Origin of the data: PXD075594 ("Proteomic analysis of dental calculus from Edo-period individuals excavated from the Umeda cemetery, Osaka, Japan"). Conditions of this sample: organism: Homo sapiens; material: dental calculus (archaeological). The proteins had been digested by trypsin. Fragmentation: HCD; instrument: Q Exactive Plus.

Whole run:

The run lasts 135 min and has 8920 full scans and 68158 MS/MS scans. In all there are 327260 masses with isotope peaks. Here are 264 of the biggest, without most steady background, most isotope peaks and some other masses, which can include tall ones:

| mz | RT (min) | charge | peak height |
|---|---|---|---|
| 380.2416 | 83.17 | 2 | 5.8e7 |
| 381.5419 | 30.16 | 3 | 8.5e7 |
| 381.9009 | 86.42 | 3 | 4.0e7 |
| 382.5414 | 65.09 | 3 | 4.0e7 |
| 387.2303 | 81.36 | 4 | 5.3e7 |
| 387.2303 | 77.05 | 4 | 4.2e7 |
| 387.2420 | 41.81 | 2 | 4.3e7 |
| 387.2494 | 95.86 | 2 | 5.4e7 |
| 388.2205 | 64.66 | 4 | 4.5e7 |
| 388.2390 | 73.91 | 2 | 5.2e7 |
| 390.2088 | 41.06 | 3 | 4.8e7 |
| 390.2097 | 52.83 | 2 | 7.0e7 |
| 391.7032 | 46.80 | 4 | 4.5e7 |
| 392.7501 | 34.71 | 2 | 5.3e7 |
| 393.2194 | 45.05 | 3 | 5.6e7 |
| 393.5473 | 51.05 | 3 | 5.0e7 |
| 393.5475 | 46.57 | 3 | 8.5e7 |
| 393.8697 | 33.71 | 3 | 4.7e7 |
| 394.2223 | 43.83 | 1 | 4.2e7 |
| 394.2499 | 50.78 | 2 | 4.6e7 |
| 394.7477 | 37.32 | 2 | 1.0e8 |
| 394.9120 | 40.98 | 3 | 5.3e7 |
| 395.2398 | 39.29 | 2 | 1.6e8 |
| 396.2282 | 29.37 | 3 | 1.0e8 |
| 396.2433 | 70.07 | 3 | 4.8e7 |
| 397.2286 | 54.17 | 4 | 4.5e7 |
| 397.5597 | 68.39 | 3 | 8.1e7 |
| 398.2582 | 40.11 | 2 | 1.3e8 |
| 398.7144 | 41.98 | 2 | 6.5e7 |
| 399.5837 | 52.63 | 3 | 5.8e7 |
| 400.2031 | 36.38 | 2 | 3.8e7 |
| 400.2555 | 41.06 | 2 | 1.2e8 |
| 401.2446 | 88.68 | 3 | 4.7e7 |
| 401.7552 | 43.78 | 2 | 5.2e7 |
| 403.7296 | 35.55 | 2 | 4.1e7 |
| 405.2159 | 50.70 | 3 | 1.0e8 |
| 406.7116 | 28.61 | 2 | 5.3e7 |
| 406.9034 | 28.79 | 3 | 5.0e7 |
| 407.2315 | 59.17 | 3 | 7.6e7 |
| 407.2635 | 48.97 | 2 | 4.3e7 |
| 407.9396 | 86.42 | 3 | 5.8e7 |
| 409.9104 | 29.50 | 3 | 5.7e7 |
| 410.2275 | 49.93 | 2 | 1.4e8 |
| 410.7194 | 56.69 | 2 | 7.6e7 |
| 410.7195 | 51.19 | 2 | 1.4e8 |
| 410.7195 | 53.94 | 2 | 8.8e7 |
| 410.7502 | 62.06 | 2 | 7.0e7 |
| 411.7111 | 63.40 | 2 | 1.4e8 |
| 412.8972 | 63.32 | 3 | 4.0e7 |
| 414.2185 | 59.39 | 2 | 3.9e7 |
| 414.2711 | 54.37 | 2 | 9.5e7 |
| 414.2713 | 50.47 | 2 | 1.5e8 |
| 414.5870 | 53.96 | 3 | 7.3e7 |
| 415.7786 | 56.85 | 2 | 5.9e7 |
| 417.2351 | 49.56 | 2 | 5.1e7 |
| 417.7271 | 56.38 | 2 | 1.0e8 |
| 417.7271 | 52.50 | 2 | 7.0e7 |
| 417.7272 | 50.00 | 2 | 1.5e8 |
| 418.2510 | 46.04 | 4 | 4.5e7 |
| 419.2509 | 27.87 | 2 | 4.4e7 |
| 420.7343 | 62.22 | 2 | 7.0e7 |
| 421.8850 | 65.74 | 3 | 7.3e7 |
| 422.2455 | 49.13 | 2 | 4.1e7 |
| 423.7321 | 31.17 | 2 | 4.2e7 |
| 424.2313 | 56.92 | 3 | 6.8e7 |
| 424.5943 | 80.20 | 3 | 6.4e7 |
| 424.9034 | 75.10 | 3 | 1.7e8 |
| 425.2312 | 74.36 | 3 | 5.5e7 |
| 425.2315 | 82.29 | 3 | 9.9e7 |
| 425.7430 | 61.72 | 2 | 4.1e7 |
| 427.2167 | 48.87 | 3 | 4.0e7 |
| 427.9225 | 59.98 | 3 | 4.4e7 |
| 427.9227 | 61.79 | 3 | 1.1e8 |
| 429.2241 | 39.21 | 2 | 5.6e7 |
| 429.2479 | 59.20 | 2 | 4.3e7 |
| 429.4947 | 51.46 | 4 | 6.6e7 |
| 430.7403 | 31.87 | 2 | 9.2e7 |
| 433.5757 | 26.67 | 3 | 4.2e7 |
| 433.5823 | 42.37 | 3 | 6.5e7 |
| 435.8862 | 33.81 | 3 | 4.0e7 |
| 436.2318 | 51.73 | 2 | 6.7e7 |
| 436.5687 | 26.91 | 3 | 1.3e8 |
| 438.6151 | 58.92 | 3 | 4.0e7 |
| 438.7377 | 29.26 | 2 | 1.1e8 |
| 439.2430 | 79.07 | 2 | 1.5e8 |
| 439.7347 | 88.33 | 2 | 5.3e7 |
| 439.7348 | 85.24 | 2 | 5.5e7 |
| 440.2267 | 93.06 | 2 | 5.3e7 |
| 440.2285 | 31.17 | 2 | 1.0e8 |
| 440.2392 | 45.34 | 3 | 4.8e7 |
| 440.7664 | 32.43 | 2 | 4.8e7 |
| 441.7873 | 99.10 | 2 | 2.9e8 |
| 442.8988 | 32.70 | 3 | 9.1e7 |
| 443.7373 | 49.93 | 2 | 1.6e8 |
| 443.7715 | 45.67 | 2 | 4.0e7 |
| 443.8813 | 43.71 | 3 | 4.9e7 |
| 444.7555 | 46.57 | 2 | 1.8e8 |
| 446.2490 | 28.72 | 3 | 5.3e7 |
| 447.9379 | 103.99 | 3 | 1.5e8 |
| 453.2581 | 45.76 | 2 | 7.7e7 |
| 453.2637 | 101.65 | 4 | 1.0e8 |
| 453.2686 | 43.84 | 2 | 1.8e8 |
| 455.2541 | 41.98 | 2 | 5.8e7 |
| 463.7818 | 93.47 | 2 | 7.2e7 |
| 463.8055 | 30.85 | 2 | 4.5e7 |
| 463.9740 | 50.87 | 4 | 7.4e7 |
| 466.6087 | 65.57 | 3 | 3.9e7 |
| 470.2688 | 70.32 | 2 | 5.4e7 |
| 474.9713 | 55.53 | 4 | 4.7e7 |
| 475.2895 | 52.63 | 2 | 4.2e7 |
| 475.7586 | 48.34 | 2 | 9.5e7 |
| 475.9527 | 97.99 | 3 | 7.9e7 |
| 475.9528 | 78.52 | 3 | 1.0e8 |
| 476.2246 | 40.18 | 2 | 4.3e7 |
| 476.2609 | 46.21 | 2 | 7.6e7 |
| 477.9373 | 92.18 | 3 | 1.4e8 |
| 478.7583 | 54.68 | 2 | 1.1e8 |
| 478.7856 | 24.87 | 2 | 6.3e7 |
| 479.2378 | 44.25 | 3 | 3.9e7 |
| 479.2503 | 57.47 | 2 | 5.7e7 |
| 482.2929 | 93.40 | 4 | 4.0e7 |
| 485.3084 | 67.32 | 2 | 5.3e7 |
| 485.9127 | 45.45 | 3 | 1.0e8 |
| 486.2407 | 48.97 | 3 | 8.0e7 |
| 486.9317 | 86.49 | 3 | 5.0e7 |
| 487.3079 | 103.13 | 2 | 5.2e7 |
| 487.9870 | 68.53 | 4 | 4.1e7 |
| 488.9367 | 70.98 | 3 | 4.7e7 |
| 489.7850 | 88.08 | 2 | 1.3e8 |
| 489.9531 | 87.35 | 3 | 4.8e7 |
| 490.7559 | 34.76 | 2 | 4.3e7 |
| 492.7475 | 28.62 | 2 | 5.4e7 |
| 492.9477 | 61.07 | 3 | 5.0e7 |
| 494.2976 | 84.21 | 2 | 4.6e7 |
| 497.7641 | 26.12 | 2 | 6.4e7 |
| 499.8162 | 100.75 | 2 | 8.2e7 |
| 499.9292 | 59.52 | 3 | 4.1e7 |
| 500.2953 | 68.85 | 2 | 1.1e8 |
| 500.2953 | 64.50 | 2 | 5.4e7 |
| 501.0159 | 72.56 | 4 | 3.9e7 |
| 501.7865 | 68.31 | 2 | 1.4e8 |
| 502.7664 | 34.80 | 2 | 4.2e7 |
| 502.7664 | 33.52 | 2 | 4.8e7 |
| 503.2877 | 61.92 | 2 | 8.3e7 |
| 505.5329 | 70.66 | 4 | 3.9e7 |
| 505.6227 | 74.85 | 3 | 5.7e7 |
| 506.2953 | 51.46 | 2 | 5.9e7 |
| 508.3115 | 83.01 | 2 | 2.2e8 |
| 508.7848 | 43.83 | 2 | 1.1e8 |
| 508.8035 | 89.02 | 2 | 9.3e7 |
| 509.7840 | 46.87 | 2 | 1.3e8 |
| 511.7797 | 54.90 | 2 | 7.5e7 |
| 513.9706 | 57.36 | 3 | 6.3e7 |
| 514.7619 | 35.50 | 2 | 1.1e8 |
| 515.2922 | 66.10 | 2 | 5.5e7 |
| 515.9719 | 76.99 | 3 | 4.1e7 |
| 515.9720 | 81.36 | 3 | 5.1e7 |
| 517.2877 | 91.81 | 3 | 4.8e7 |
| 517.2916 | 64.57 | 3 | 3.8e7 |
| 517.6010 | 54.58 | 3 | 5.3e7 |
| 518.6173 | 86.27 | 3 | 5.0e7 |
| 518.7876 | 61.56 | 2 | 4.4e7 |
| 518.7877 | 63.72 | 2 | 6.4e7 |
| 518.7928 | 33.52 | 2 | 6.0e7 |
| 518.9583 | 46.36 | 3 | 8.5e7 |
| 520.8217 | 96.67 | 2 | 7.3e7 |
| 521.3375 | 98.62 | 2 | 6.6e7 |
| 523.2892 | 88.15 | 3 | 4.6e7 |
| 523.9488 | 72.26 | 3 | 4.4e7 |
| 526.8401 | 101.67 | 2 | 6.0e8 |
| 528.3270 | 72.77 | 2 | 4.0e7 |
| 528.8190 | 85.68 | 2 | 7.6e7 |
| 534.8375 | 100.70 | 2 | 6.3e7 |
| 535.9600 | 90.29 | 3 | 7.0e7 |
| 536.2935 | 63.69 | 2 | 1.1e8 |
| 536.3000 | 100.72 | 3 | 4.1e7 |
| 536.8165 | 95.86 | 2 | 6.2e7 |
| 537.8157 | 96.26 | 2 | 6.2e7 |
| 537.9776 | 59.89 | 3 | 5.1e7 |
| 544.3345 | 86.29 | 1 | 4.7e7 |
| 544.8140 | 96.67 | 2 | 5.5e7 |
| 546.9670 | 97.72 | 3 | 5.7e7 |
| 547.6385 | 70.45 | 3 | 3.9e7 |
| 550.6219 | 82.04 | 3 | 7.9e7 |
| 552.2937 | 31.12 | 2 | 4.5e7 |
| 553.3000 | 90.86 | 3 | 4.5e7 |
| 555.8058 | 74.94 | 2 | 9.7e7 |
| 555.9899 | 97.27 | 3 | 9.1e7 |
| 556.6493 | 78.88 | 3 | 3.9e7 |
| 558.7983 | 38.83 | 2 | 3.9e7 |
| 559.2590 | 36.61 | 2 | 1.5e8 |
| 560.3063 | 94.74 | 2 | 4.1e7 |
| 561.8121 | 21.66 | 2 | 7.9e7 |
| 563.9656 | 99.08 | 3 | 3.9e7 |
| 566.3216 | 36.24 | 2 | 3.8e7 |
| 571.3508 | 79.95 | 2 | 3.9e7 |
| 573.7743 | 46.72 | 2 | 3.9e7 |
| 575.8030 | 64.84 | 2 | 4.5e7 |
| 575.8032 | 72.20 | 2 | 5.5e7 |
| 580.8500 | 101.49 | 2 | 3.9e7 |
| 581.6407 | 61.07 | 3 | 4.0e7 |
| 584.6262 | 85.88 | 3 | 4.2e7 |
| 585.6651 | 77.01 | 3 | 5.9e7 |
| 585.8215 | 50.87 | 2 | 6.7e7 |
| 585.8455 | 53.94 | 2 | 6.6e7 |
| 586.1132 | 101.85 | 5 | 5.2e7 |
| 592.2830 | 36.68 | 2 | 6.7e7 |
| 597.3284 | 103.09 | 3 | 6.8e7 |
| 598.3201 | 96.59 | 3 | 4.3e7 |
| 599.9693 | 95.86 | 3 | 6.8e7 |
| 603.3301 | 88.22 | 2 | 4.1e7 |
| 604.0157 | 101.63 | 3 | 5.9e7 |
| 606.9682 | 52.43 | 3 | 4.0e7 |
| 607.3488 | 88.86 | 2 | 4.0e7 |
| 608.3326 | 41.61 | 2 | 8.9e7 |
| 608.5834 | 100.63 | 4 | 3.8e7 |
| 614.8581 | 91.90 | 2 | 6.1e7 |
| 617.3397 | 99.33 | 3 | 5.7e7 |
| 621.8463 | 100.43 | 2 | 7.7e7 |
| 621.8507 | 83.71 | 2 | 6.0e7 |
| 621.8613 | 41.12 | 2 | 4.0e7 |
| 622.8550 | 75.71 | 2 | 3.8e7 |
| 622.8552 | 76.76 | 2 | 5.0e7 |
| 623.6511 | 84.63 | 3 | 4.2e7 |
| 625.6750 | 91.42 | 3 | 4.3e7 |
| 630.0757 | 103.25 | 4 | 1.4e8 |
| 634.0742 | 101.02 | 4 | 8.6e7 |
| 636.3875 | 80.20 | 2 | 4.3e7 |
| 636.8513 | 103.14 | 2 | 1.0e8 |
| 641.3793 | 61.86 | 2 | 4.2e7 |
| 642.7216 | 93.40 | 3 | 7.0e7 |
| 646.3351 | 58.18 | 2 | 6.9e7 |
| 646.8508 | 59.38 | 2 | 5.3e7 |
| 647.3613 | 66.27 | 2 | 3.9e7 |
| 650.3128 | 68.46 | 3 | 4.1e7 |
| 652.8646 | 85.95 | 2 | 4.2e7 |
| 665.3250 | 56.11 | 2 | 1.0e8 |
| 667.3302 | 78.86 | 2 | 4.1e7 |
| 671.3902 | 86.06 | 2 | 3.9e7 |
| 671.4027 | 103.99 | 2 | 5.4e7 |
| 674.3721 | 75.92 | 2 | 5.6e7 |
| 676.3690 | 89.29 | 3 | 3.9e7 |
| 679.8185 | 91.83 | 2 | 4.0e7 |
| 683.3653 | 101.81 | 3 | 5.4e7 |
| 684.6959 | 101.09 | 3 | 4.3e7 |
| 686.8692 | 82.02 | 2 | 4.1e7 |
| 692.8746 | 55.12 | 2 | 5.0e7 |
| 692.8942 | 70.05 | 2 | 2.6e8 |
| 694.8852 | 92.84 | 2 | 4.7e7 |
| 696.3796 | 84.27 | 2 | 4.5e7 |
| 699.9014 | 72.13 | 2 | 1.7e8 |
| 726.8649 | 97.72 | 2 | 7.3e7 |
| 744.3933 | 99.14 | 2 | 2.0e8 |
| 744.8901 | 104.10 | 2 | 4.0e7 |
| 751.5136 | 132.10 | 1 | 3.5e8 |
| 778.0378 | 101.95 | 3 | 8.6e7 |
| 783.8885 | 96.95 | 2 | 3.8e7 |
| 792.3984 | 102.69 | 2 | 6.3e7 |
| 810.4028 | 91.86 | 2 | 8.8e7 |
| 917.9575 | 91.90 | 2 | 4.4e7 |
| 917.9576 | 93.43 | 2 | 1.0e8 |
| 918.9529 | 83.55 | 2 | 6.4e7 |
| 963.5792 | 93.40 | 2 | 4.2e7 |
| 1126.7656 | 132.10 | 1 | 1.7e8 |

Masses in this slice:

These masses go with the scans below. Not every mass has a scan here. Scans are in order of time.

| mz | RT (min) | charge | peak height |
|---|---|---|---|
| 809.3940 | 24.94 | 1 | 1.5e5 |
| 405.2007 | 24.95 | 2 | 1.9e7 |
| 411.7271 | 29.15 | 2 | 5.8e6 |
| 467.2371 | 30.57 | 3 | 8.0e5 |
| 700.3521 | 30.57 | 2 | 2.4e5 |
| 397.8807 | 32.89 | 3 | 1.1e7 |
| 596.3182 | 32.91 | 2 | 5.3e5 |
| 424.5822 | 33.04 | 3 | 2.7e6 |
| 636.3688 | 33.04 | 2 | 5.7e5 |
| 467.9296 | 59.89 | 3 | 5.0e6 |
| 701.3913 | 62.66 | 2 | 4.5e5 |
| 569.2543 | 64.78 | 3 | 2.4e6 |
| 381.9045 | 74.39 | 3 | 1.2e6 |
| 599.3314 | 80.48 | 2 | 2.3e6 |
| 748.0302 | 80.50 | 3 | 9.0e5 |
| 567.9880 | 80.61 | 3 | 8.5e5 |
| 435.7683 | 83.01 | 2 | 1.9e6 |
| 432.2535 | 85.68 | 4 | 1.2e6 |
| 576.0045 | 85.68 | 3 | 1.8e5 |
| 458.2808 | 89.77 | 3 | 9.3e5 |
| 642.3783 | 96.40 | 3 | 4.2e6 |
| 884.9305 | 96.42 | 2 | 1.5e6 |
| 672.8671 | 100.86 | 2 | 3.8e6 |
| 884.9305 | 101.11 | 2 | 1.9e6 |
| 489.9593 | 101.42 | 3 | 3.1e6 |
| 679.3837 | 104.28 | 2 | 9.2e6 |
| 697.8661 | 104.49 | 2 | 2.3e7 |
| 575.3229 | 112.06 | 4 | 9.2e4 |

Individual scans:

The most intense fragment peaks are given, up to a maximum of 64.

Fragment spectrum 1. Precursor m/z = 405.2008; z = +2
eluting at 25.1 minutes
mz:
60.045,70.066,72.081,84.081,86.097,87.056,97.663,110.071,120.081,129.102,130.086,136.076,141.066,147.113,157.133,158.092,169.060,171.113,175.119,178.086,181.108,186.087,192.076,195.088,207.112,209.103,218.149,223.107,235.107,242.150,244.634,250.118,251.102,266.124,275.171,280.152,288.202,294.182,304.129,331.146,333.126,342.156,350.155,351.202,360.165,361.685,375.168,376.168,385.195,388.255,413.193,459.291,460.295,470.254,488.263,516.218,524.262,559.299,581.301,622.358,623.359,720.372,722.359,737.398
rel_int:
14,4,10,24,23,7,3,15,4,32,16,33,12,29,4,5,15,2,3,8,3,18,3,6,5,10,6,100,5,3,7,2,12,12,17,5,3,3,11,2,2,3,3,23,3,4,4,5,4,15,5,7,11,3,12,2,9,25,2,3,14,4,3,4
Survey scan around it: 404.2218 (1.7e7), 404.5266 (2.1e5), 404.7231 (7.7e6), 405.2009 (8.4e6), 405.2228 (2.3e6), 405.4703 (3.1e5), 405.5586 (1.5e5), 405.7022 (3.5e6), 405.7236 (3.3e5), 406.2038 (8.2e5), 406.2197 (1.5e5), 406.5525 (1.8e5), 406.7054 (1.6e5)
Top hit: SYAHGFK (confidence 0.99)
Peak assignments: 147.113 y1 +K, 294.182 y2 +F, 351.202 y3 +G, 488.263 y4 +H, 244.634 y4++, 559.299 y5 +A, 280.152 y5++, 722.359 y6 +Y, 361.685 y6++, 251.102 b2 +SY, 516.218 b5 +AHG, 129.102 y1-H2O, 130.086 y1-NH3, 304.129 b3-H2O, 60.045 a1, 223.107 a2, 181.108 internal AH-CO, 195.088 internal HG, 207.112 internal YA-CO, 209.103 internal AH, 235.107 internal YA, 266.124 internal AHG, 342.156 internal HGF, 413.193 internal AHGF, 84.081 imm K-NH3, 110.071 imm H, 120.081 imm F, 136.076 imm Y

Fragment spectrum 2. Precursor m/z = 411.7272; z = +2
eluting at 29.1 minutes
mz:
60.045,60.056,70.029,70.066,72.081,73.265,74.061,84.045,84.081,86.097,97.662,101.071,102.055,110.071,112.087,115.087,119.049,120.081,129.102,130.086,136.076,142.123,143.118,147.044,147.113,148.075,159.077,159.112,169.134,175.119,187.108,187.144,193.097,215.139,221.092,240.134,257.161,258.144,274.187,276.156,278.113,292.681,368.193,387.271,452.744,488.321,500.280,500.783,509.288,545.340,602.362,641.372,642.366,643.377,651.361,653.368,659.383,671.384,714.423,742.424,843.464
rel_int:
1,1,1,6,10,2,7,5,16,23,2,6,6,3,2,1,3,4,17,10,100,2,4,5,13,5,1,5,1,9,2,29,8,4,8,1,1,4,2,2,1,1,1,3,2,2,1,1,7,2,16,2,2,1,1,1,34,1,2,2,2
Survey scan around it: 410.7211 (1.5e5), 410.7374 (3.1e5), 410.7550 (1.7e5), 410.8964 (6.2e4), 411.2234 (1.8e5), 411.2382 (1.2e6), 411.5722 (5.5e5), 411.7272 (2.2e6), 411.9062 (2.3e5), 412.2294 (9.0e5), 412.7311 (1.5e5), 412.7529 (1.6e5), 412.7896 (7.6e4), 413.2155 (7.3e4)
Top hit: YGGGTLVR (confidence 0.98)
Peak assignments: 175.119 y1 +R, 274.187 y2 +V, 387.271 y3 +L, 488.321 y4 +T, 545.340 y5 +G, 602.362 y6 +G, 659.383 y7 +G, 221.092 b2 +YG, 278.113 b3 +G, 257.161 y2-NH3, 292.681 y6-H2O++, 641.372 y7-H2O, 193.097 a2, 159.077 internal GT, 187.144 internal TL-CO, 215.139 internal TL, 72.081 imm V, 74.061 imm T, 86.097 imm L/I, 112.087 imm R-NH3, 136.076 imm Y

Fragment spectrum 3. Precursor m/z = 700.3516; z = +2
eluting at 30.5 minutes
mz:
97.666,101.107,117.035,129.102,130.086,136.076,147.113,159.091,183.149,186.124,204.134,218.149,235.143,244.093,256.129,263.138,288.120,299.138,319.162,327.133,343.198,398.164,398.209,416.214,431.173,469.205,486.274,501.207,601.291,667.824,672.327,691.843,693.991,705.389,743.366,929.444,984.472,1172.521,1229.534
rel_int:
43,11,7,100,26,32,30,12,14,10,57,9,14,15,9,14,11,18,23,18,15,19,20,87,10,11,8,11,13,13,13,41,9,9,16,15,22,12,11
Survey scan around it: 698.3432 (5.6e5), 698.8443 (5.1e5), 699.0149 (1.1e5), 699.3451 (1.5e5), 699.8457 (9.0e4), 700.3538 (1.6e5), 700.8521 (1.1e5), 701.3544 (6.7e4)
Top hit: KVDQWAAANPDGK (confidence 0.99)
Peak assignments: 147.113 y1 +K, 204.134 y2 +G, 319.162 y3 +D, 416.214 y4 +P, 601.291 y6 +AN, 672.327 y7 +A, 743.366 y8 +A, 929.444 y9 +W, 1172.521 y11 +DQ, 343.198 b3 +KVD, 984.472 b9, 129.102 y1-H2O, 130.086 y1-NH3, 186.124 y2-H2O, 398.209 y4-H2O, 101.107 a1, 691.843 precursor-NH3++, 244.093 internal DQ, 398.164 internal ANPD, 501.207 internal DQWA, 159.091 imm W

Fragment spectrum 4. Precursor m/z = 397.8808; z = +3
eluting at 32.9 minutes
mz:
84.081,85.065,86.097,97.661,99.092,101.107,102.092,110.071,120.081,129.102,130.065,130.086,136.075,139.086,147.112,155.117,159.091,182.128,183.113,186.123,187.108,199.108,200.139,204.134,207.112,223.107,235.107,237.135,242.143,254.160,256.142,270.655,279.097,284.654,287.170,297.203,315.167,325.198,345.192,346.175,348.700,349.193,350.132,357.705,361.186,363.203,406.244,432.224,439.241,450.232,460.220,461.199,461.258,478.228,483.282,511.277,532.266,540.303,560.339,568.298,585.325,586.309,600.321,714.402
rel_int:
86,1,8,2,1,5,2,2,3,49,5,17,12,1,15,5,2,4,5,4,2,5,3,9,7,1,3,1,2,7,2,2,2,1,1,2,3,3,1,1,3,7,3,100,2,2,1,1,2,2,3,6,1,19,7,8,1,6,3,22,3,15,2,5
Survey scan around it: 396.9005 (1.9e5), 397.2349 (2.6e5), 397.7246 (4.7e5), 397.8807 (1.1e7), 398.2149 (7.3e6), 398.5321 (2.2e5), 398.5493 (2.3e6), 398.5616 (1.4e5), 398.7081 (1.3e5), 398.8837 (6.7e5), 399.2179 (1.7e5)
Top hit: KAYDPRAWGK (confidence 0.99)
Peak assignments: 147.112 y1 +K, 204.134 y2 +G, 714.402 y6, 357.705 y6++, 532.266 y9++ +AYD, 200.139 b2 +KA, 363.203 b3 +Y, 478.228 b4 +D, 129.102 y1-H2O, 130.086 y1-NH3, 186.123 y2-H2O, 187.108 y2-NH3, 600.321 y5-NH3, 349.193 y6-NH3++, 182.128 b2-H2O, 183.113 b2-NH3, 345.192 b3-H2O, 346.175 b3-NH3, 460.220 b4-H2O, 461.199 b4-NH3, 101.107 a1, 450.232 a4, 207.112 internal AY-CO, 235.107 internal AY, 254.160 internal PR, 279.097 internal YD, 325.198 internal PRA, 350.132 internal AYD, 511.277 internal PRAW, 568.298 internal PRAWG, 84.081 imm K-NH3, 136.075 imm Y, 159.091 imm W

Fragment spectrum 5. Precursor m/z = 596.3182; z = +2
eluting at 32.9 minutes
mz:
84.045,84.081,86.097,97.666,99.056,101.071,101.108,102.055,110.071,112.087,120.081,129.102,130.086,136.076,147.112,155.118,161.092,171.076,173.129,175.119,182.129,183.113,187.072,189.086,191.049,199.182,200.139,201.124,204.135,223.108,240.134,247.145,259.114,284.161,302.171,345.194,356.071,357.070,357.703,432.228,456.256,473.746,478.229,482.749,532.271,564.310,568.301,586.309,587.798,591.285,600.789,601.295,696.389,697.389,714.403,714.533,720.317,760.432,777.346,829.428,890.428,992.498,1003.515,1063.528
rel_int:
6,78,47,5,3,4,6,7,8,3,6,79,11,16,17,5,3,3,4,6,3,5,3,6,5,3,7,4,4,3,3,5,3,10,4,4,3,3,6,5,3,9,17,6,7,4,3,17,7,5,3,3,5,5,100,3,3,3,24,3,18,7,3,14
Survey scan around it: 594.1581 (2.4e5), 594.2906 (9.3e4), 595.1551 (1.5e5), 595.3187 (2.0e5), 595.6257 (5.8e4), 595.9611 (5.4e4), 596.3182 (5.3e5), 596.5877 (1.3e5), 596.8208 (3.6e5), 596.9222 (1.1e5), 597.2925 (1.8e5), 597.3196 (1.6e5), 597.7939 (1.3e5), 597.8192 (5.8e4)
Same neutral mass as scan 4, at another charge and at about the same time. Shared peaks include that scan's b2, b4, y1, y2, y6, y6++ and y9++.
Top hit: KAYDPRAWGK (confidence 0.99)
Peak assignments: 147.112 y1 +K, 204.135 y2 +G, 714.403 y6, 357.703 y6++, 829.428 y7 +D, 992.498 y8 +Y, 1063.528 y9 +A, 532.271 y9++, 200.139 b2 +KA, 478.229 b4 +YD, 129.102 y1-H2O, 130.086 y1-NH3, 182.129 b2-H2O, 183.113 b2-NH3, 345.194 b3-H2O, 101.108 a1, 587.798 precursor-NH3++, 568.301 internal PRAWG, 84.081 imm K-NH3, 112.087 imm R-NH3, 136.076 imm Y

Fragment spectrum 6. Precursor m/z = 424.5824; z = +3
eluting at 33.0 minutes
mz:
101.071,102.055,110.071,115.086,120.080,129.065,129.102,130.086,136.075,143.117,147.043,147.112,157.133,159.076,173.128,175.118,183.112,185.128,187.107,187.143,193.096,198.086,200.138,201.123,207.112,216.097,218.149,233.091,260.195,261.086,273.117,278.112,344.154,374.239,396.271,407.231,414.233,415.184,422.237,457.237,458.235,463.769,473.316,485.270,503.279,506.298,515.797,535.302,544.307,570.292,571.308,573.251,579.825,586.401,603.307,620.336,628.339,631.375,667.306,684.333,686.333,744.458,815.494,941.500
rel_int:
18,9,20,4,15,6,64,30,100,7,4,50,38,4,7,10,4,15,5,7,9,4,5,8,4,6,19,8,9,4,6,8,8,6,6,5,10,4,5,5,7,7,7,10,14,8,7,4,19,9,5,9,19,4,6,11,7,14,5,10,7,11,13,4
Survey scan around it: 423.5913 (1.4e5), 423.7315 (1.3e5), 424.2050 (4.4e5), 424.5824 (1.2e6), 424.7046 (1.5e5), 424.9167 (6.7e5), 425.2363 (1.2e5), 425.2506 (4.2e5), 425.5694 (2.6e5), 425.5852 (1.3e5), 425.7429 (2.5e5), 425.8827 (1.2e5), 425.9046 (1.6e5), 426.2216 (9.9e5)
Top hit: LAGSQALKEGVAK (confidence 0.99)
Peak assignments: 147.112 y1 +K, 218.149 y2 +A, 374.239 y4 +GV, 503.279 y5 +E, 631.375 y6 +K, 744.458 y7 +L, 815.494 y8 +A, 515.797 y10++ +SQ, 544.307 y11++ +G, 579.825 y12++ +A, 185.128 b2 +LA, 457.237 b5 +GSQ, 129.102 y1-H2O, 130.086 y1-NH3, 200.138 y2-H2O, 201.123 y2-NH3, 485.270 y5-H2O, 463.769 y9-NH3++, 535.302 y11-H2O++, 571.308 y12-NH3++, 157.133 a2, 198.086 internal AGS-H2O, 216.097 internal AGS, 273.117 internal GSQ, 344.154 internal AGSQ, 414.233 internal KEGV, 101.071 imm Q, 102.055 imm E

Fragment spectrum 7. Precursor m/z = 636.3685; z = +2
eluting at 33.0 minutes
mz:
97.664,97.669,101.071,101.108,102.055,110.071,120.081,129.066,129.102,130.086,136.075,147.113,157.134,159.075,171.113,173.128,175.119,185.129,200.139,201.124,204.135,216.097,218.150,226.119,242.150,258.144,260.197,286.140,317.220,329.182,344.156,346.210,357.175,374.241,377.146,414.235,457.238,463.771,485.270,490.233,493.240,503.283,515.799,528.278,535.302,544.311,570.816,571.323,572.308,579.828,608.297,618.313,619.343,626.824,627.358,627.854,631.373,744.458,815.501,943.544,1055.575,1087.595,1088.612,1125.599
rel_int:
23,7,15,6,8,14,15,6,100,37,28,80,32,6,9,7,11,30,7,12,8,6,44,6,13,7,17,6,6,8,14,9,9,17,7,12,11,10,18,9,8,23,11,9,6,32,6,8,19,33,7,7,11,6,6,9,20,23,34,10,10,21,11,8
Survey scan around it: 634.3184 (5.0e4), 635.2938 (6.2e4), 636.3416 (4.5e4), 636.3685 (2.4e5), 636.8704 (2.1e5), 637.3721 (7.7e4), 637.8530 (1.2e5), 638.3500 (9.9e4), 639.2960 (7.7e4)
The same neutral mass as scan 6, in a different charge state and at about the same time. The peaks in common include scan 6's y4, y5, y6, y7, y8, y10++, y11++ and y12++.
Top hit: LAGSQALKEGVAK (confidence 0.99)
Peak assignments: 147.113 y1 +K, 218.150 y2 +A, 317.220 y3 +V, 374.241 y4 +G, 503.283 y5 +E, 631.373 y6 +K, 744.458 y7 +L, 815.501 y8 +A, 515.799 y10++ +SQ, 544.311 y11++ +G, 579.828 y12++ +A, 185.129 b2 +LA, 242.150 b3 +G, 329.182 b4 +S, 457.238 b5 +Q, 528.278 b6 +A, 129.102 y1-H2O, 130.086 y1-NH3, 200.139 y2-H2O, 201.124 y2-NH3, 485.270 y5-H2O, 463.771 y9-NH3++, 535.302 y11-H2O++, 570.816 y12-H2O++, 157.134 a2, 627.358 precursor-H2O++, 627.854 precursor-NH3++, 129.066 internal AG, 171.113 internal VA, 216.097 internal SQ, 258.144 internal KE, 286.140 internal EGV, 344.156 internal AGSQ, 357.175 internal EGVA, 414.235 internal KEGV, 101.071 imm Q, 101.108 imm K, 102.055 imm E, 571.323 y12-H2O++ isotope

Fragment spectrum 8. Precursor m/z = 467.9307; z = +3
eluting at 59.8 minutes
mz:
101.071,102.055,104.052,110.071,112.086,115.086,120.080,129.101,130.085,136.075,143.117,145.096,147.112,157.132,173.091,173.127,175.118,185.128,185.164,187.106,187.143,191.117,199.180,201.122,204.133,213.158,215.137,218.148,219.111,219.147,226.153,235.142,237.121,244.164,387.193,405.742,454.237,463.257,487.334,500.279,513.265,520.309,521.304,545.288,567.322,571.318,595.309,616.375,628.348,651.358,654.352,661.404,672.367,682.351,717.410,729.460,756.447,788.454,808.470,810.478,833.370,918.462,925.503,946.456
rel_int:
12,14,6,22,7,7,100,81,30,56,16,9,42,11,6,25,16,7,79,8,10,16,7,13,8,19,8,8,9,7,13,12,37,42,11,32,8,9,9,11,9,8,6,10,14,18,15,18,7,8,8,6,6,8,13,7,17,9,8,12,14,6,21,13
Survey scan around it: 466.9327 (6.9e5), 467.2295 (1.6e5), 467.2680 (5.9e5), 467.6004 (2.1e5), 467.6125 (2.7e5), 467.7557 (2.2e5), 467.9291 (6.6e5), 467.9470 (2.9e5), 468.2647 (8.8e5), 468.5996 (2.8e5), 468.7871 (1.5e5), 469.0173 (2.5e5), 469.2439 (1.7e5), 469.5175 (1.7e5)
Top hit: LVTYDARPELPK (confidence 0.90)
Peak assignments: 147.112 y1 +K, 244.164 y2 +P, 810.478 y7, 405.742 y7++, 925.503 y8 +D, 463.257 y8++, 595.309 y10++ +TY, 213.158 b2 +LV, 129.101 y1-H2O, 130.085 y1-NH3, 226.153 y2-H2O, 185.164 a2, 454.237 internal ARPE, 102.055 imm E, 112.086 imm R-NH3, 136.075 imm Y

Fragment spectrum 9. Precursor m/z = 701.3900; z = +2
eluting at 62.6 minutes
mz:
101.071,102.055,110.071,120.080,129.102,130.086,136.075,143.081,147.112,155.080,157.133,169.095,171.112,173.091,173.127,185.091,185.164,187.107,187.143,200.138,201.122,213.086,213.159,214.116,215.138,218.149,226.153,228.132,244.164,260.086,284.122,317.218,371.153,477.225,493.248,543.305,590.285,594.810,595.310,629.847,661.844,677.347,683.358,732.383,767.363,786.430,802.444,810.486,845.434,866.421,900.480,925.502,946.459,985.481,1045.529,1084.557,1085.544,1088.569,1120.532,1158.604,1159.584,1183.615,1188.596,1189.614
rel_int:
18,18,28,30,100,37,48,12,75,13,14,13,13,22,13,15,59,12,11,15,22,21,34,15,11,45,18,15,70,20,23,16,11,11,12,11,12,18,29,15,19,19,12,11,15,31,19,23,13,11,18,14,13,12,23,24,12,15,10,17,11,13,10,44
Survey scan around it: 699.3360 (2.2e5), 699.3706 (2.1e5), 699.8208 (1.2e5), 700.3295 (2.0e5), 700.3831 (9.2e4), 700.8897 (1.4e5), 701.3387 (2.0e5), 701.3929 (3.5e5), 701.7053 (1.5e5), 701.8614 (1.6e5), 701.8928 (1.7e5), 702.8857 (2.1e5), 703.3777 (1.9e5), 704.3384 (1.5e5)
Same neutral mass as scan 8, at another charge, but 3 min later. The peaks in common include scan 8's b2, y1, y2, y7, y8 and y10++.
Top hit: LVTYDARPELPK (confidence 0.99)
Peak assignments: 147.112 y1 +K, 244.164 y2 +P, 810.486 y7, 925.502 y8 +D, 1088.569 y9 +Y, 1189.614 y10 +T, 595.310 y10++, 213.159 b2 +LV, 1045.529 b9, 1158.604 b10 +L, 129.102 y1-H2O, 130.086 y1-NH3, 226.153 y2-H2O, 185.164 a2, 102.055 imm E, 136.075 imm Y

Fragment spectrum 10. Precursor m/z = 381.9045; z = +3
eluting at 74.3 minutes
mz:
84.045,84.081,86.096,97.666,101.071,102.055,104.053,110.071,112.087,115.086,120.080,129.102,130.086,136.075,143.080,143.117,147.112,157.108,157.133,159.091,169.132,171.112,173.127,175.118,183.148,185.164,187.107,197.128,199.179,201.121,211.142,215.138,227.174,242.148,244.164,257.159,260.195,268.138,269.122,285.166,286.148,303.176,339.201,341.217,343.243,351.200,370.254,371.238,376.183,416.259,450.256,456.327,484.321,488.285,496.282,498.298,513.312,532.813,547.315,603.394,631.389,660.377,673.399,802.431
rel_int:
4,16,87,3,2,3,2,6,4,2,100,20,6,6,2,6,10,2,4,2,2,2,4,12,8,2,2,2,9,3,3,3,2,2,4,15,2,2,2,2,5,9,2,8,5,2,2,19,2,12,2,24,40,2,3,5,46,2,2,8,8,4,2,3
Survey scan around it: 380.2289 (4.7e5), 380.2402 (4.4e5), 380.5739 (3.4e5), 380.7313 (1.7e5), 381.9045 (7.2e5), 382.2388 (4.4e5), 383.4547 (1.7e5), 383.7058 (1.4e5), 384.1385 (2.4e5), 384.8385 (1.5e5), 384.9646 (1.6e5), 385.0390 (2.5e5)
Top hit: RTLIFPIQR (confidence 0.99)
Peak assignments: 175.118 y1 +R, 303.176 y2 +Q, 416.259 y3 +I, 513.312 y4 +P, 257.159 y4++, 660.377 y5 +F, 371.238 b3 +RTL, 484.321 b4 +I, 631.389 b5 +F, 157.108 y1-H2O, 285.166 y2-H2O, 286.148 y2-NH3, 496.282 y4-NH3, 343.243 a3, 456.327 a4, 603.394 a5, 183.148 internal PI-CO, 197.128 internal TL-H2O, 199.179 internal LI-CO, 211.142 internal PI, 215.138 internal TL, 227.174 internal LI, 242.148 internal IQ, 339.201 internal PIQ, 84.045 imm Q-NH3, 86.096 imm L/I, 101.071 imm Q, 112.087 imm R-NH3, 120.080 imm F

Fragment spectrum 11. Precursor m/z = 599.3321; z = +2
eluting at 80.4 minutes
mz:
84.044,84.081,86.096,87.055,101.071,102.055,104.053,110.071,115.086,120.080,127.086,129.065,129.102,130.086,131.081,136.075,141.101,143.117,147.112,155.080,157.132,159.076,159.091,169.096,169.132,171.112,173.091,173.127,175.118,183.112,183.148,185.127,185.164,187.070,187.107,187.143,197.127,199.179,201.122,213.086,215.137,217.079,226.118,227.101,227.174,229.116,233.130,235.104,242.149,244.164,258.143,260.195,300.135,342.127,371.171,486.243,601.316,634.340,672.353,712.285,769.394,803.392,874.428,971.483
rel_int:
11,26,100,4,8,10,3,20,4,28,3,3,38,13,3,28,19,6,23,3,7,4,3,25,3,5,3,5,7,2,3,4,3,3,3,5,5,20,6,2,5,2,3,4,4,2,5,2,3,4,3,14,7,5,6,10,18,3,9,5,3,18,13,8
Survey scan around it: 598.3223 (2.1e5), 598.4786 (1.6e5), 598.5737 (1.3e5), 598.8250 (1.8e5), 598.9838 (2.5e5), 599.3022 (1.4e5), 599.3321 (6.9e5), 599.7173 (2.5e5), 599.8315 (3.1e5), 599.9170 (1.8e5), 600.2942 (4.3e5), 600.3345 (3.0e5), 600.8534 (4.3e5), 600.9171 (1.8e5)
Top hit: LIPAMAPEDIK (confidence 0.95)
Peak assignments: 147.112 y1 +K, 260.195 y2 +I, 601.316 y5 +PED, 672.353 y6 +A, 803.392 y7 +M, 874.428 y8 +A, 971.483 y9 +P, 486.243 y9++, 227.174 b2 +LI, 129.102 y1-H2O, 130.086 y1-NH3, 199.179 a2, 141.101 internal PA-CO, 169.096 internal PA, 201.122 internal DI-CO, 227.101 internal PE, 229.116 internal DI, 300.135 internal PAM, 342.127 internal PED, 371.171 internal PAMA, 84.044 imm E-H2O, 84.081 imm K-NH3, 86.096 imm L/I, 102.055 imm E, 104.053 imm M

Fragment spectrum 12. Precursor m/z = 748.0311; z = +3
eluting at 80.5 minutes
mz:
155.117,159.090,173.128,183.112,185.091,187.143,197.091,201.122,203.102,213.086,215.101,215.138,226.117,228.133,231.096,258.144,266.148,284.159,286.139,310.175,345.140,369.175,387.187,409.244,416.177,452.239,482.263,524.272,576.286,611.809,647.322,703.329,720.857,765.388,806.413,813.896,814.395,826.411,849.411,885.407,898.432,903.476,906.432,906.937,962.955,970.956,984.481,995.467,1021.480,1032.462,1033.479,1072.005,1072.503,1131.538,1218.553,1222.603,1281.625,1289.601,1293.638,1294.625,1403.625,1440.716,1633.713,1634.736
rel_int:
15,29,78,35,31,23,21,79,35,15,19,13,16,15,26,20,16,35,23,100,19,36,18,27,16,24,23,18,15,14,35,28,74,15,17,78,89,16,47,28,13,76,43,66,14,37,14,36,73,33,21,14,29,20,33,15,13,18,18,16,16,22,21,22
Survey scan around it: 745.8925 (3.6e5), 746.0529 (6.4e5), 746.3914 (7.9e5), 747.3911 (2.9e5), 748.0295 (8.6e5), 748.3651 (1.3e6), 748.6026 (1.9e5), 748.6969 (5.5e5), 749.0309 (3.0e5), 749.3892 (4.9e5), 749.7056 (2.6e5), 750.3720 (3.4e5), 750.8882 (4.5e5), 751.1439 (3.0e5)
Top hit: VTTQDAWFAARPSGTEDVYK (confidence 0.99)
Peak assignments: 310.175 y2 +YK, 409.244 y3 +V, 524.272 y4 +D, 995.467 y9, 576.286 y10++ +R, 1222.603 y11 +A, 611.809 y11++, 1293.638 y12 +A, 647.322 y12++, 1440.716 y13 +F, 720.857 y13++, 813.896 y14++ +W, 849.411 y15++ +A, 906.937 y16++ +D, 970.956 y17++ +Q, 1021.480 y18++ +T, 1072.005 y19++ +T, 201.122 b2 +VT, 183.112 b2-H2O, 284.159 b3-H2O, 173.128 a2, 185.091 internal PS, 203.102 internal TT, 213.086 internal TE-H2O, 215.101 internal DV, 231.096 internal TE, 345.140 internal TQD, 416.177 internal TQDA, 159.090 imm W, 814.395 y14++ isotope, 1072.503 y19++ isotope

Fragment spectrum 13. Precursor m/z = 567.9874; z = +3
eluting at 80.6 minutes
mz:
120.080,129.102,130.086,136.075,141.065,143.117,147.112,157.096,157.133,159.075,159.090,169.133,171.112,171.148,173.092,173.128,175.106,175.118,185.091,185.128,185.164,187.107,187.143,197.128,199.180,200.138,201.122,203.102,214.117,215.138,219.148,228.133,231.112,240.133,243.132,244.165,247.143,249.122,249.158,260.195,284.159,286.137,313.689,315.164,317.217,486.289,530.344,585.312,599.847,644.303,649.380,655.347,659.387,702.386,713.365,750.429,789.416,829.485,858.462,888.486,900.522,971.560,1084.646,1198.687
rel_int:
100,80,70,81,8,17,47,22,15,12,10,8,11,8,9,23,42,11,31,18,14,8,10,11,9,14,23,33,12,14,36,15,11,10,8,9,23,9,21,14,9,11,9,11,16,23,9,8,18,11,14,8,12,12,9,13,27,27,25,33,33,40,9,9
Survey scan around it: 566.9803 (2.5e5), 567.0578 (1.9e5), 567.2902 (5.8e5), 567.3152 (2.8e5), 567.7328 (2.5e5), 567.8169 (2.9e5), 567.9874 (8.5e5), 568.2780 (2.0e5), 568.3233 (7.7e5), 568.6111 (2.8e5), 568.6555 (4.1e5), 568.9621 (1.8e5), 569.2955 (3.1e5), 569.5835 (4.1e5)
Top hit: TTTTVNLAAGLARN[Deamidated]GLK (confidence 0.98)
Peak assignments: 147.112 y1 +K, 260.195 y2 +L, 317.217 y3 +G, 659.387 y6 +ARN[Deamidated], 829.485 y8 +GL, 900.522 y9 +A, 971.560 y10 +A, 1084.646 y11 +L, 1198.687 y12 +N, 599.847 y12++, 649.380 y13++ +V, 750.429 y15++ +TT, 203.102 b2 +TT, 129.102 y1-H2O, 130.086 y1-NH3, 185.091 b2-H2O, 286.137 b3-H2O, 713.365 b15-NH3++, 175.106 a2, 315.164 internal TVN

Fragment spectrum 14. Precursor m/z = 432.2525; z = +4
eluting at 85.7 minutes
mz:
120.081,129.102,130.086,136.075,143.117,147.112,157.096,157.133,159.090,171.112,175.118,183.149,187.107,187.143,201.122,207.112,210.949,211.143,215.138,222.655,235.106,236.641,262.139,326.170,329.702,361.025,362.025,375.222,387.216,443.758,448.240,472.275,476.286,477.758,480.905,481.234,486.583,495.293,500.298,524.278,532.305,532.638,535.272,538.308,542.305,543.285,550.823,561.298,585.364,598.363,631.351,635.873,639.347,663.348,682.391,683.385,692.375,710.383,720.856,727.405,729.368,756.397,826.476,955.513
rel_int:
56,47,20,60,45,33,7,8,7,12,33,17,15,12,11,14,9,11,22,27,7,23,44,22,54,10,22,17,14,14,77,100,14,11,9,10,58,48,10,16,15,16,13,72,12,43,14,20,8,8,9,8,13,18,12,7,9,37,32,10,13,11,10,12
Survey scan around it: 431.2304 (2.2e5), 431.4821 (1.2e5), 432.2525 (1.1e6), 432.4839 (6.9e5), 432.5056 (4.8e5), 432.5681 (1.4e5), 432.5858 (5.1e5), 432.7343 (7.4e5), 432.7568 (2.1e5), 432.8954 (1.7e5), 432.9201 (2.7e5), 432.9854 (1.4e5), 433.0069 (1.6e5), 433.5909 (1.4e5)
Top hit: LEGRAVTLLDVDRLR (confidence 0.90)
Peak assignments: 175.118 y1 +R, 222.655 y3++ +RL, 329.702 y5++ +VD, 387.216 y6++ +D, 443.758 y7++ +L, 500.298 y8++ +L, 550.823 y9++ +T, 635.873 y11++ +AV, 476.286 y12+++ +R, 495.293 y13+++ +G, 538.308 y14+++ +E, 727.405 b7, 542.305 y4-NH3, 756.397 y6-NH3, 710.383 b7-NH3, 215.138 a2

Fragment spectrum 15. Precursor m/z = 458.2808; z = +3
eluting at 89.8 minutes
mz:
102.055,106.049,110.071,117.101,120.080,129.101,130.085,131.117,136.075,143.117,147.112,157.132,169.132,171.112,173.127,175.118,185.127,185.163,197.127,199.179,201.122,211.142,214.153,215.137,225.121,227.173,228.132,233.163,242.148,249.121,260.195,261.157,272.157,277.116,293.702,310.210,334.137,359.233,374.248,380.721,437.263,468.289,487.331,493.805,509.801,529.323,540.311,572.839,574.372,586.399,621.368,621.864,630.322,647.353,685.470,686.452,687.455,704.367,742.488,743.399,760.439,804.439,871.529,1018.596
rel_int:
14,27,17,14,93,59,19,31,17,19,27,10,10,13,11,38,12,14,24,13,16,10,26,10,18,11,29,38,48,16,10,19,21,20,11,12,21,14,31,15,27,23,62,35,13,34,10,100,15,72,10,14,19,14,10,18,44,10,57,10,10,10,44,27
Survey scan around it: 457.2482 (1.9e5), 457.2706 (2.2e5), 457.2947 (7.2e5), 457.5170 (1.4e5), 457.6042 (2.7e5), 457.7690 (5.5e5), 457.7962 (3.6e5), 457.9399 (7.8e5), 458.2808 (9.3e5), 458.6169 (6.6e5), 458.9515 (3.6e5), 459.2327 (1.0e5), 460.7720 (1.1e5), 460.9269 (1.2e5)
Top hit: IQIFEGVVIARK (confidence 0.99)
Peak assignments: 147.112 y1 +K, 374.248 y3 +AR, 487.331 y4 +I, 586.399 y5 +V, 293.702 y5++, 685.470 y6 +V, 742.488 y7 +G, 871.529 y8 +E, 1018.596 y9 +F, 509.801 y9++, 242.148 b2 +IQ, 129.101 y1-H2O, 130.085 y1-NH3, 621.368 y11-H2O++, 621.864 y11-NH3++, 225.121 b2-NH3, 214.153 a2, 334.137 internal FEG, 102.055 imm E, 120.080 imm F

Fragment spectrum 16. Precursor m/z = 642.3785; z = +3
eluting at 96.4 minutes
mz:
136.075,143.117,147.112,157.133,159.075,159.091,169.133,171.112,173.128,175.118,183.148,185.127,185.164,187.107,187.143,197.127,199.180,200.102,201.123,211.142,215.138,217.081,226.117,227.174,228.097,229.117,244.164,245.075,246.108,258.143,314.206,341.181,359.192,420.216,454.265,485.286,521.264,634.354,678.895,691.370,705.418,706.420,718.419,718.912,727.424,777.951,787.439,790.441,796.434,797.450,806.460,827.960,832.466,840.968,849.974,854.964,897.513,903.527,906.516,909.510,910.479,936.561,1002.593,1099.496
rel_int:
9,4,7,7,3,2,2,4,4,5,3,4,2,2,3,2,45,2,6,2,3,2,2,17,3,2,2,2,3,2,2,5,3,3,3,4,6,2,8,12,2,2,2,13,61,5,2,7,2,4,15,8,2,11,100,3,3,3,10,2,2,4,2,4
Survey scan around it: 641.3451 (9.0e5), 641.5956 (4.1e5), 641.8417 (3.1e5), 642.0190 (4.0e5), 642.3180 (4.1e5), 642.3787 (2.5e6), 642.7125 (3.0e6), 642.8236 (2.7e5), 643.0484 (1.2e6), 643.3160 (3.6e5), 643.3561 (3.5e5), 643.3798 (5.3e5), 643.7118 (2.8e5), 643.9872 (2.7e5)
Top hit: LLSGTPPTRVLVGLTSTGR (confidence 0.99)
Peak assignments: 175.118 y1 +R, 420.216 y4 +STG, 521.264 y5 +T, 634.354 y6 +L, 691.370 y7 +G, 790.441 y8 +V, 903.527 y9 +L, 1002.593 y10 +V, 678.895 y13++ +PTR, 727.424 y14++ +P, 777.951 y15++ +T, 806.460 y16++ +G, 849.974 y17++ +S, 906.516 y18++ +L, 227.174 b2 +LL, 314.206 b3 +S, 718.419 y14-H2O++, 718.912 y14-NH3++, 797.450 y16-H2O++, 840.968 y17-H2O++, 897.513 y18-H2O++, 454.265 b5-H2O, 199.180 a2, 143.117 internal GL-CO, 159.075 internal GT, 171.112 internal GL, 173.128 internal LS-CO, 187.143 internal LT-CO, 197.127 internal LT-H2O, 201.123 internal LS, 215.138 internal LT, 228.097 internal SGT-H2O, 246.108 internal SGT, 258.143 internal LSG, 359.192 internal LSGT

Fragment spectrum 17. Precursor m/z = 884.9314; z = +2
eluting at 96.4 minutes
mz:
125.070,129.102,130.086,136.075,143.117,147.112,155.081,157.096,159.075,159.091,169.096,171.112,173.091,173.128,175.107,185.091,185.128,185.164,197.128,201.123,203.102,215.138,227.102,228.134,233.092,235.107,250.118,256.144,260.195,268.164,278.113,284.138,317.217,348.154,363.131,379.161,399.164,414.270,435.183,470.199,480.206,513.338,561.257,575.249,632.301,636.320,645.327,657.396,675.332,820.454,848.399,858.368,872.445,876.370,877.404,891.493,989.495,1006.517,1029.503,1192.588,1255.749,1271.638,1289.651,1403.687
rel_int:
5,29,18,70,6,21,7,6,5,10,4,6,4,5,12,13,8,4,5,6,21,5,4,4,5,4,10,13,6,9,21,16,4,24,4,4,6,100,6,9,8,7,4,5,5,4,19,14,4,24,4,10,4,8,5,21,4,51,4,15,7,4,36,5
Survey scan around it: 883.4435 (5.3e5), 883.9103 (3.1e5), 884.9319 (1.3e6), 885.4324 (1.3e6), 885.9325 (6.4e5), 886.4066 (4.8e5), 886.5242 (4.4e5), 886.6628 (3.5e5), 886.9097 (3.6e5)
Top hit: TTYNPWDAYGSVPGLK (confidence 0.99)
Peak assignments: 147.112 y1 +K, 260.195 y2 +L, 317.217 y3 +G, 414.270 y4 +P, 513.338 y5 +V, 657.396 y7 +GS, 820.454 y8 +Y, 891.493 y9 +A, 1006.517 y10 +D, 1192.588 y11 +W, 1289.651 y12 +P, 645.327 y12++, 1403.687 y13 +N, 203.102 b2 +TT, 480.206 b4 +YN, 129.102 y1-H2O, 130.086 y1-NH3, 989.495 y10-NH3, 1271.638 y12-H2O, 636.320 y12-H2O++, 185.091 b2-H2O, 348.154 b3-H2O, 175.107 a2, 143.117 internal GL-CO, 155.081 internal PG, 171.112 internal GL, 197.128 internal VP, 235.107 internal AY, 250.118 internal YN-CO, 256.144 internal PW-CO, 268.164 internal PGL, 278.113 internal YN, 284.138 internal PW, 379.161 internal TYN, 399.164 internal PWD, 470.199 internal PWDA, 136.075 imm Y, 159.091 imm W

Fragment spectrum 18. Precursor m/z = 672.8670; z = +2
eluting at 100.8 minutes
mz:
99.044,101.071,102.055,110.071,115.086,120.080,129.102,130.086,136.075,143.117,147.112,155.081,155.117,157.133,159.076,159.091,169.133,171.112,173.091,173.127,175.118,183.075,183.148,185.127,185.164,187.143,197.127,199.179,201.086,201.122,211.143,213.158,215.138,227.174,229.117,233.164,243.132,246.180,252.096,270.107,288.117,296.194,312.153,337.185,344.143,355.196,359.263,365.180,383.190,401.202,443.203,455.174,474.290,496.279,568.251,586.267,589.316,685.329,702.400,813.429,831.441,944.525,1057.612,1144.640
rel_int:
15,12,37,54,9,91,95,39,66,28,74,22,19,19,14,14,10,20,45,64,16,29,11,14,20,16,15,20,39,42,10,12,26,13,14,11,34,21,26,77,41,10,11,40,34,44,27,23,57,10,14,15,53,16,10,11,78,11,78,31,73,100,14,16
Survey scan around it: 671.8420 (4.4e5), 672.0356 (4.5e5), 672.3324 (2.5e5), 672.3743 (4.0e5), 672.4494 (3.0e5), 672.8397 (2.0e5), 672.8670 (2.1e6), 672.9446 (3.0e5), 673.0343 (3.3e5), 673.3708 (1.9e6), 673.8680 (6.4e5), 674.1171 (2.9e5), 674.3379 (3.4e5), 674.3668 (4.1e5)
Top hit: EASILELN[Deamidated]DLVK (confidence 0.99)
Peak assignments: 147.112 y1 +K, 246.180 y2 +V, 359.263 y3 +L, 474.290 y4 +D, 589.316 y5 +N[Deamidated], 702.400 y6 +L, 831.441 y7 +E, 944.525 y8 +L, 1057.612 y9 +I, 1144.640 y10 +S, 201.086 b2 +EA, 288.117 b3 +S, 401.202 b4 +I, 129.102 y1-H2O, 130.086 y1-NH3, 813.429 y7-H2O, 183.075 b2-H2O, 270.107 b3-H2O, 383.190 b4-H2O, 496.279 b5-H2O, 102.055 a1, 173.091 a2, 159.076 internal AS, 173.127 internal SI-CO, 185.164 internal LV-CO, 199.179 internal IL-CO, 201.122 internal SI, 213.158 internal LV, 215.138 internal LE-CO, 227.174 internal IL, 229.117 internal LN[Deamidated], 243.132 internal LE, 344.143 internal LN[Deamidated]D

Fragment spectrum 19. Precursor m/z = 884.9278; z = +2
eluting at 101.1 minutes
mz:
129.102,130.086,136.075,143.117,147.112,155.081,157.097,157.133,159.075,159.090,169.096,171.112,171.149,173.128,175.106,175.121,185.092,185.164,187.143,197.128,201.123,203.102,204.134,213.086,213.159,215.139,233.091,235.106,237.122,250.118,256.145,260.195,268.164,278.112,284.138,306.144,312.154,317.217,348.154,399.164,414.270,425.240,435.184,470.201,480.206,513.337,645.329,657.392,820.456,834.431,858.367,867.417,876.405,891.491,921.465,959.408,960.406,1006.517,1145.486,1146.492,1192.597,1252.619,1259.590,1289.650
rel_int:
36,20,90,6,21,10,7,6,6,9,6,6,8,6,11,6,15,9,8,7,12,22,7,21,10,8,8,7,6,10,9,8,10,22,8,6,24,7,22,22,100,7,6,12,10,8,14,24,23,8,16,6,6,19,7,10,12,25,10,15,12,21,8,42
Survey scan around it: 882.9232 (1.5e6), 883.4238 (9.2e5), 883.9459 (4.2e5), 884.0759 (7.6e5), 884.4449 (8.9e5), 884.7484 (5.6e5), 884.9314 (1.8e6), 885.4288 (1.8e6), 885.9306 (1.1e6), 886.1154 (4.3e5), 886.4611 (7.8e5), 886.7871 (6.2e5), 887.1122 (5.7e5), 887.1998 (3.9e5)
The same precursor as scan 17, but 5 min later. Shared peaks include scan 17's y5, y7, y8, y9, y10, y11, y12 and y12++.
Top hit: TTYNPWDAYGSVPGLK (confidence 0.99)
Peak assignments: 147.112 y1 +K, 260.195 y2 +L, 317.217 y3 +G, 414.270 y4 +P, 513.337 y5 +V, 657.392 y7 +GS, 820.456 y8 +Y, 891.491 y9 +A, 1006.517 y10 +D, 1192.597 y11 +W, 1289.650 y12 +P, 645.329 y12++, 203.102 b2 +TT, 480.206 b4 +YN, 129.102 y1-H2O, 130.086 y1-NH3, 185.092 b2-H2O, 348.154 b3-H2O, 175.106 a2, 143.117 internal GL-CO, 155.081 internal PG, 171.112 internal GL, 197.128 internal VP, 235.106 internal AY, 250.118 internal YN-CO, 256.145 internal PW-CO, 268.164 internal PGL, 278.112 internal YN, 284.138 internal PW, 399.164 internal PWD, 470.201 internal PWDA, 136.075 imm Y, 159.090 imm W

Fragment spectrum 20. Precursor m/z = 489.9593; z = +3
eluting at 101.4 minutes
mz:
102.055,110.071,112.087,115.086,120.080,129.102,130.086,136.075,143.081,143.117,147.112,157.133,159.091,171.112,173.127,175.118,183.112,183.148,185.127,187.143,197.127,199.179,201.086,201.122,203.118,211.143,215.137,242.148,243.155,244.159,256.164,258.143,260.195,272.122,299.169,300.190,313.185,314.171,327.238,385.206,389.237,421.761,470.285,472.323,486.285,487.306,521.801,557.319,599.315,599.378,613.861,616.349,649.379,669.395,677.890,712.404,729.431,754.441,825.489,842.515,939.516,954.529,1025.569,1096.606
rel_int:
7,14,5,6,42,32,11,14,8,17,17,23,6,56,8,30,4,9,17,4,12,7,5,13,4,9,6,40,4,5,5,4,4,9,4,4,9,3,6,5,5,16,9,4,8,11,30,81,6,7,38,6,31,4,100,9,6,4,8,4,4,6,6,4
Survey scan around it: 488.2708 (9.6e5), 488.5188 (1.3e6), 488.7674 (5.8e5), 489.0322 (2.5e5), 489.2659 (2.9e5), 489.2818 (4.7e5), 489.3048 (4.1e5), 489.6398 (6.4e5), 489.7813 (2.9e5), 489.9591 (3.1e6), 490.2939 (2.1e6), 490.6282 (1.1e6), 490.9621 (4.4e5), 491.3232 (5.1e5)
Top hit: LGALAAELLEGVRR (confidence 0.99)
Peak assignments: 175.118 y1 +R, 487.306 y4 +GVR, 244.159 y4++, 616.349 y5 +E, 729.431 y6 +L, 842.515 y7 +L, 421.761 y7++, 486.285 y8++ +E, 521.801 y9++ +A, 557.319 y10++ +A, 613.861 y11++ +L, 649.379 y12++ +A, 677.890 y13++ +G, 171.112 b2 +LG, 242.148 b3 +A, 470.285 y4-NH3, 712.404 y6-NH3, 825.489 y7-NH3, 954.529 y8-NH3, 1025.569 y9-NH3, 1096.606 y10-NH3, 143.117 a2, 115.086 internal AA-CO, 143.081 internal AA, 157.133 internal AL-CO, 185.127 internal AL, 201.086 internal AE, 256.164 internal ALA, 272.122 internal AAE, 313.185 internal GALA, 314.171 internal AEL, 385.206 internal LAAE, 102.055 imm E, 112.087 imm R-NH3, 243.155 b3 isotope

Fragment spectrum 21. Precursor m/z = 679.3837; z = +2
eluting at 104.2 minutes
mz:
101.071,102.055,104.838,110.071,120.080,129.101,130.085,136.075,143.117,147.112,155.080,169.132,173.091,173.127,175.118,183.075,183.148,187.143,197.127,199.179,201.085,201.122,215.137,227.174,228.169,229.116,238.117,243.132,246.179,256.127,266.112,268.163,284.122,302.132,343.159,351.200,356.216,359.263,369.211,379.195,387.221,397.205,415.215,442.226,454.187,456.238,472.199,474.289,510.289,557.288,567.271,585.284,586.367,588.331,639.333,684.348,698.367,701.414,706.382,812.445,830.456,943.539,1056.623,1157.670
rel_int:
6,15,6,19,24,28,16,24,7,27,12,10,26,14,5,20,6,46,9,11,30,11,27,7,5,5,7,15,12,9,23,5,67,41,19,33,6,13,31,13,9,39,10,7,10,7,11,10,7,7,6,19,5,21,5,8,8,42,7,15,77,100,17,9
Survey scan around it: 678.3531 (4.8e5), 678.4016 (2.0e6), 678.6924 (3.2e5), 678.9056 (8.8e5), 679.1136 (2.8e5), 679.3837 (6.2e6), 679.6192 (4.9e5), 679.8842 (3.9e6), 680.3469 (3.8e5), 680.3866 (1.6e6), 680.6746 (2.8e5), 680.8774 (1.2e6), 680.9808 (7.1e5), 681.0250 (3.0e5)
Top hit: none found

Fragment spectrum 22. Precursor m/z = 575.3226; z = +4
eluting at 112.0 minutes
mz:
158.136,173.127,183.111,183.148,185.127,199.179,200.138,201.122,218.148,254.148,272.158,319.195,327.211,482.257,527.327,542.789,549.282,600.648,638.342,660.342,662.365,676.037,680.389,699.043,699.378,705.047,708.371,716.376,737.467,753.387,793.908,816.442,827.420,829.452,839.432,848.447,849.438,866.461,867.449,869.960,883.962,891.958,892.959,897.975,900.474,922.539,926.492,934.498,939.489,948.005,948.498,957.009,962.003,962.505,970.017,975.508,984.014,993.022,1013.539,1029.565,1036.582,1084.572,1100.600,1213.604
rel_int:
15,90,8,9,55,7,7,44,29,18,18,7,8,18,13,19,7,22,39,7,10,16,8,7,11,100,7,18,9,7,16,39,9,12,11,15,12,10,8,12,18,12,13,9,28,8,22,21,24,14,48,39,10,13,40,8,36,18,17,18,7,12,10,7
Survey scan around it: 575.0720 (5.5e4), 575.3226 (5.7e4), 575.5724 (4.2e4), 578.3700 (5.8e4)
Top hit: AISLIGRPLYEAFIRDYTAK via the M+1 peak (confidence 0.99)
Peak assignments: 218.148 y2 +AK, 319.195 y3 +T, 482.257 y4 +Y, 753.387 y6 +RD, 866.461 y7 +I, 1013.539 y8 +F, 1084.572 y9 +A, 542.789 y9++, 1213.604 y10 +E, 793.908 y13++ +PLY, 900.474 y15++ +GR, 600.648 y15+++, 957.009 y16++ +I, 638.342 y16+++, 676.037 y17+++ +L, 705.047 y18+++ +S, 185.127 b2 +AI, 272.158 b3 +S, 200.138 y2-H2O, 201.122 y2-NH3, 849.438 y7-NH3, 891.958 y15-NH3++, 948.005 y16-H2O++, 948.498 y16-NH3++, 254.148 b3-H2O, 327.211 internal IGR

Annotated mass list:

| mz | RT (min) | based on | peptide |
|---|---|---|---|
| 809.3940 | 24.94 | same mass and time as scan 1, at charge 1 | SYAHGFK |
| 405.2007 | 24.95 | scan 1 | SYAHGFK |
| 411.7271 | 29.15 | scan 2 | YGGGTLVR |
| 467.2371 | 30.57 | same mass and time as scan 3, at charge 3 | KVDQWAAANPDGK |
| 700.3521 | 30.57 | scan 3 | KVDQWAAANPDGK |
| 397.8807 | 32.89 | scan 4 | KAYDPRAWGK |
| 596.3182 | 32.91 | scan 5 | KAYDPRAWGK |
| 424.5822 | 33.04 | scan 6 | LAGSQALKEGVAK |
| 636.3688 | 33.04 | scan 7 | LAGSQALKEGVAK |
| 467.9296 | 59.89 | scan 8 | LVTYDARPELPK |
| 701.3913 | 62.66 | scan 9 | LVTYDARPELPK |
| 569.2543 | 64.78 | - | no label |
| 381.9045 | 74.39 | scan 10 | RTLIFPIQR |
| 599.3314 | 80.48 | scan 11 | LIPAMAPEDIK |
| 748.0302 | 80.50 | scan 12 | VTTQDAWFAARPSGTEDVYK |
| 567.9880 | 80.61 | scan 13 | TTTTVNLAAGLARN[Deamidated]GLK |
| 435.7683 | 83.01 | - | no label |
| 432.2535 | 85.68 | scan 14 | LEGRAVTLLDVDRLR |
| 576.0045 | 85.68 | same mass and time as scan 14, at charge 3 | LEGRAVTLLDVDRLR |
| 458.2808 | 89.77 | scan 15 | IQIFEGVVIARK |
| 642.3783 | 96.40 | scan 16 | LLSGTPPTRVLVGLTSTGR |
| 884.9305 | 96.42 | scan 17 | TTYNPWDAYGSVPGLK |
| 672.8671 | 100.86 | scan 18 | EASILELN[Deamidated]DLVK |
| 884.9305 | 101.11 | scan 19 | TTYNPWDAYGSVPGLK |
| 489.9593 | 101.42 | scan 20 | LGALAAELLEGVRR |
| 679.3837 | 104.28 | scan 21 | no label |
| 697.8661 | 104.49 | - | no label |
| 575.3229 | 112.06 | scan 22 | AISLIGRPLYEAFIRDYTAK via the M+1 peak |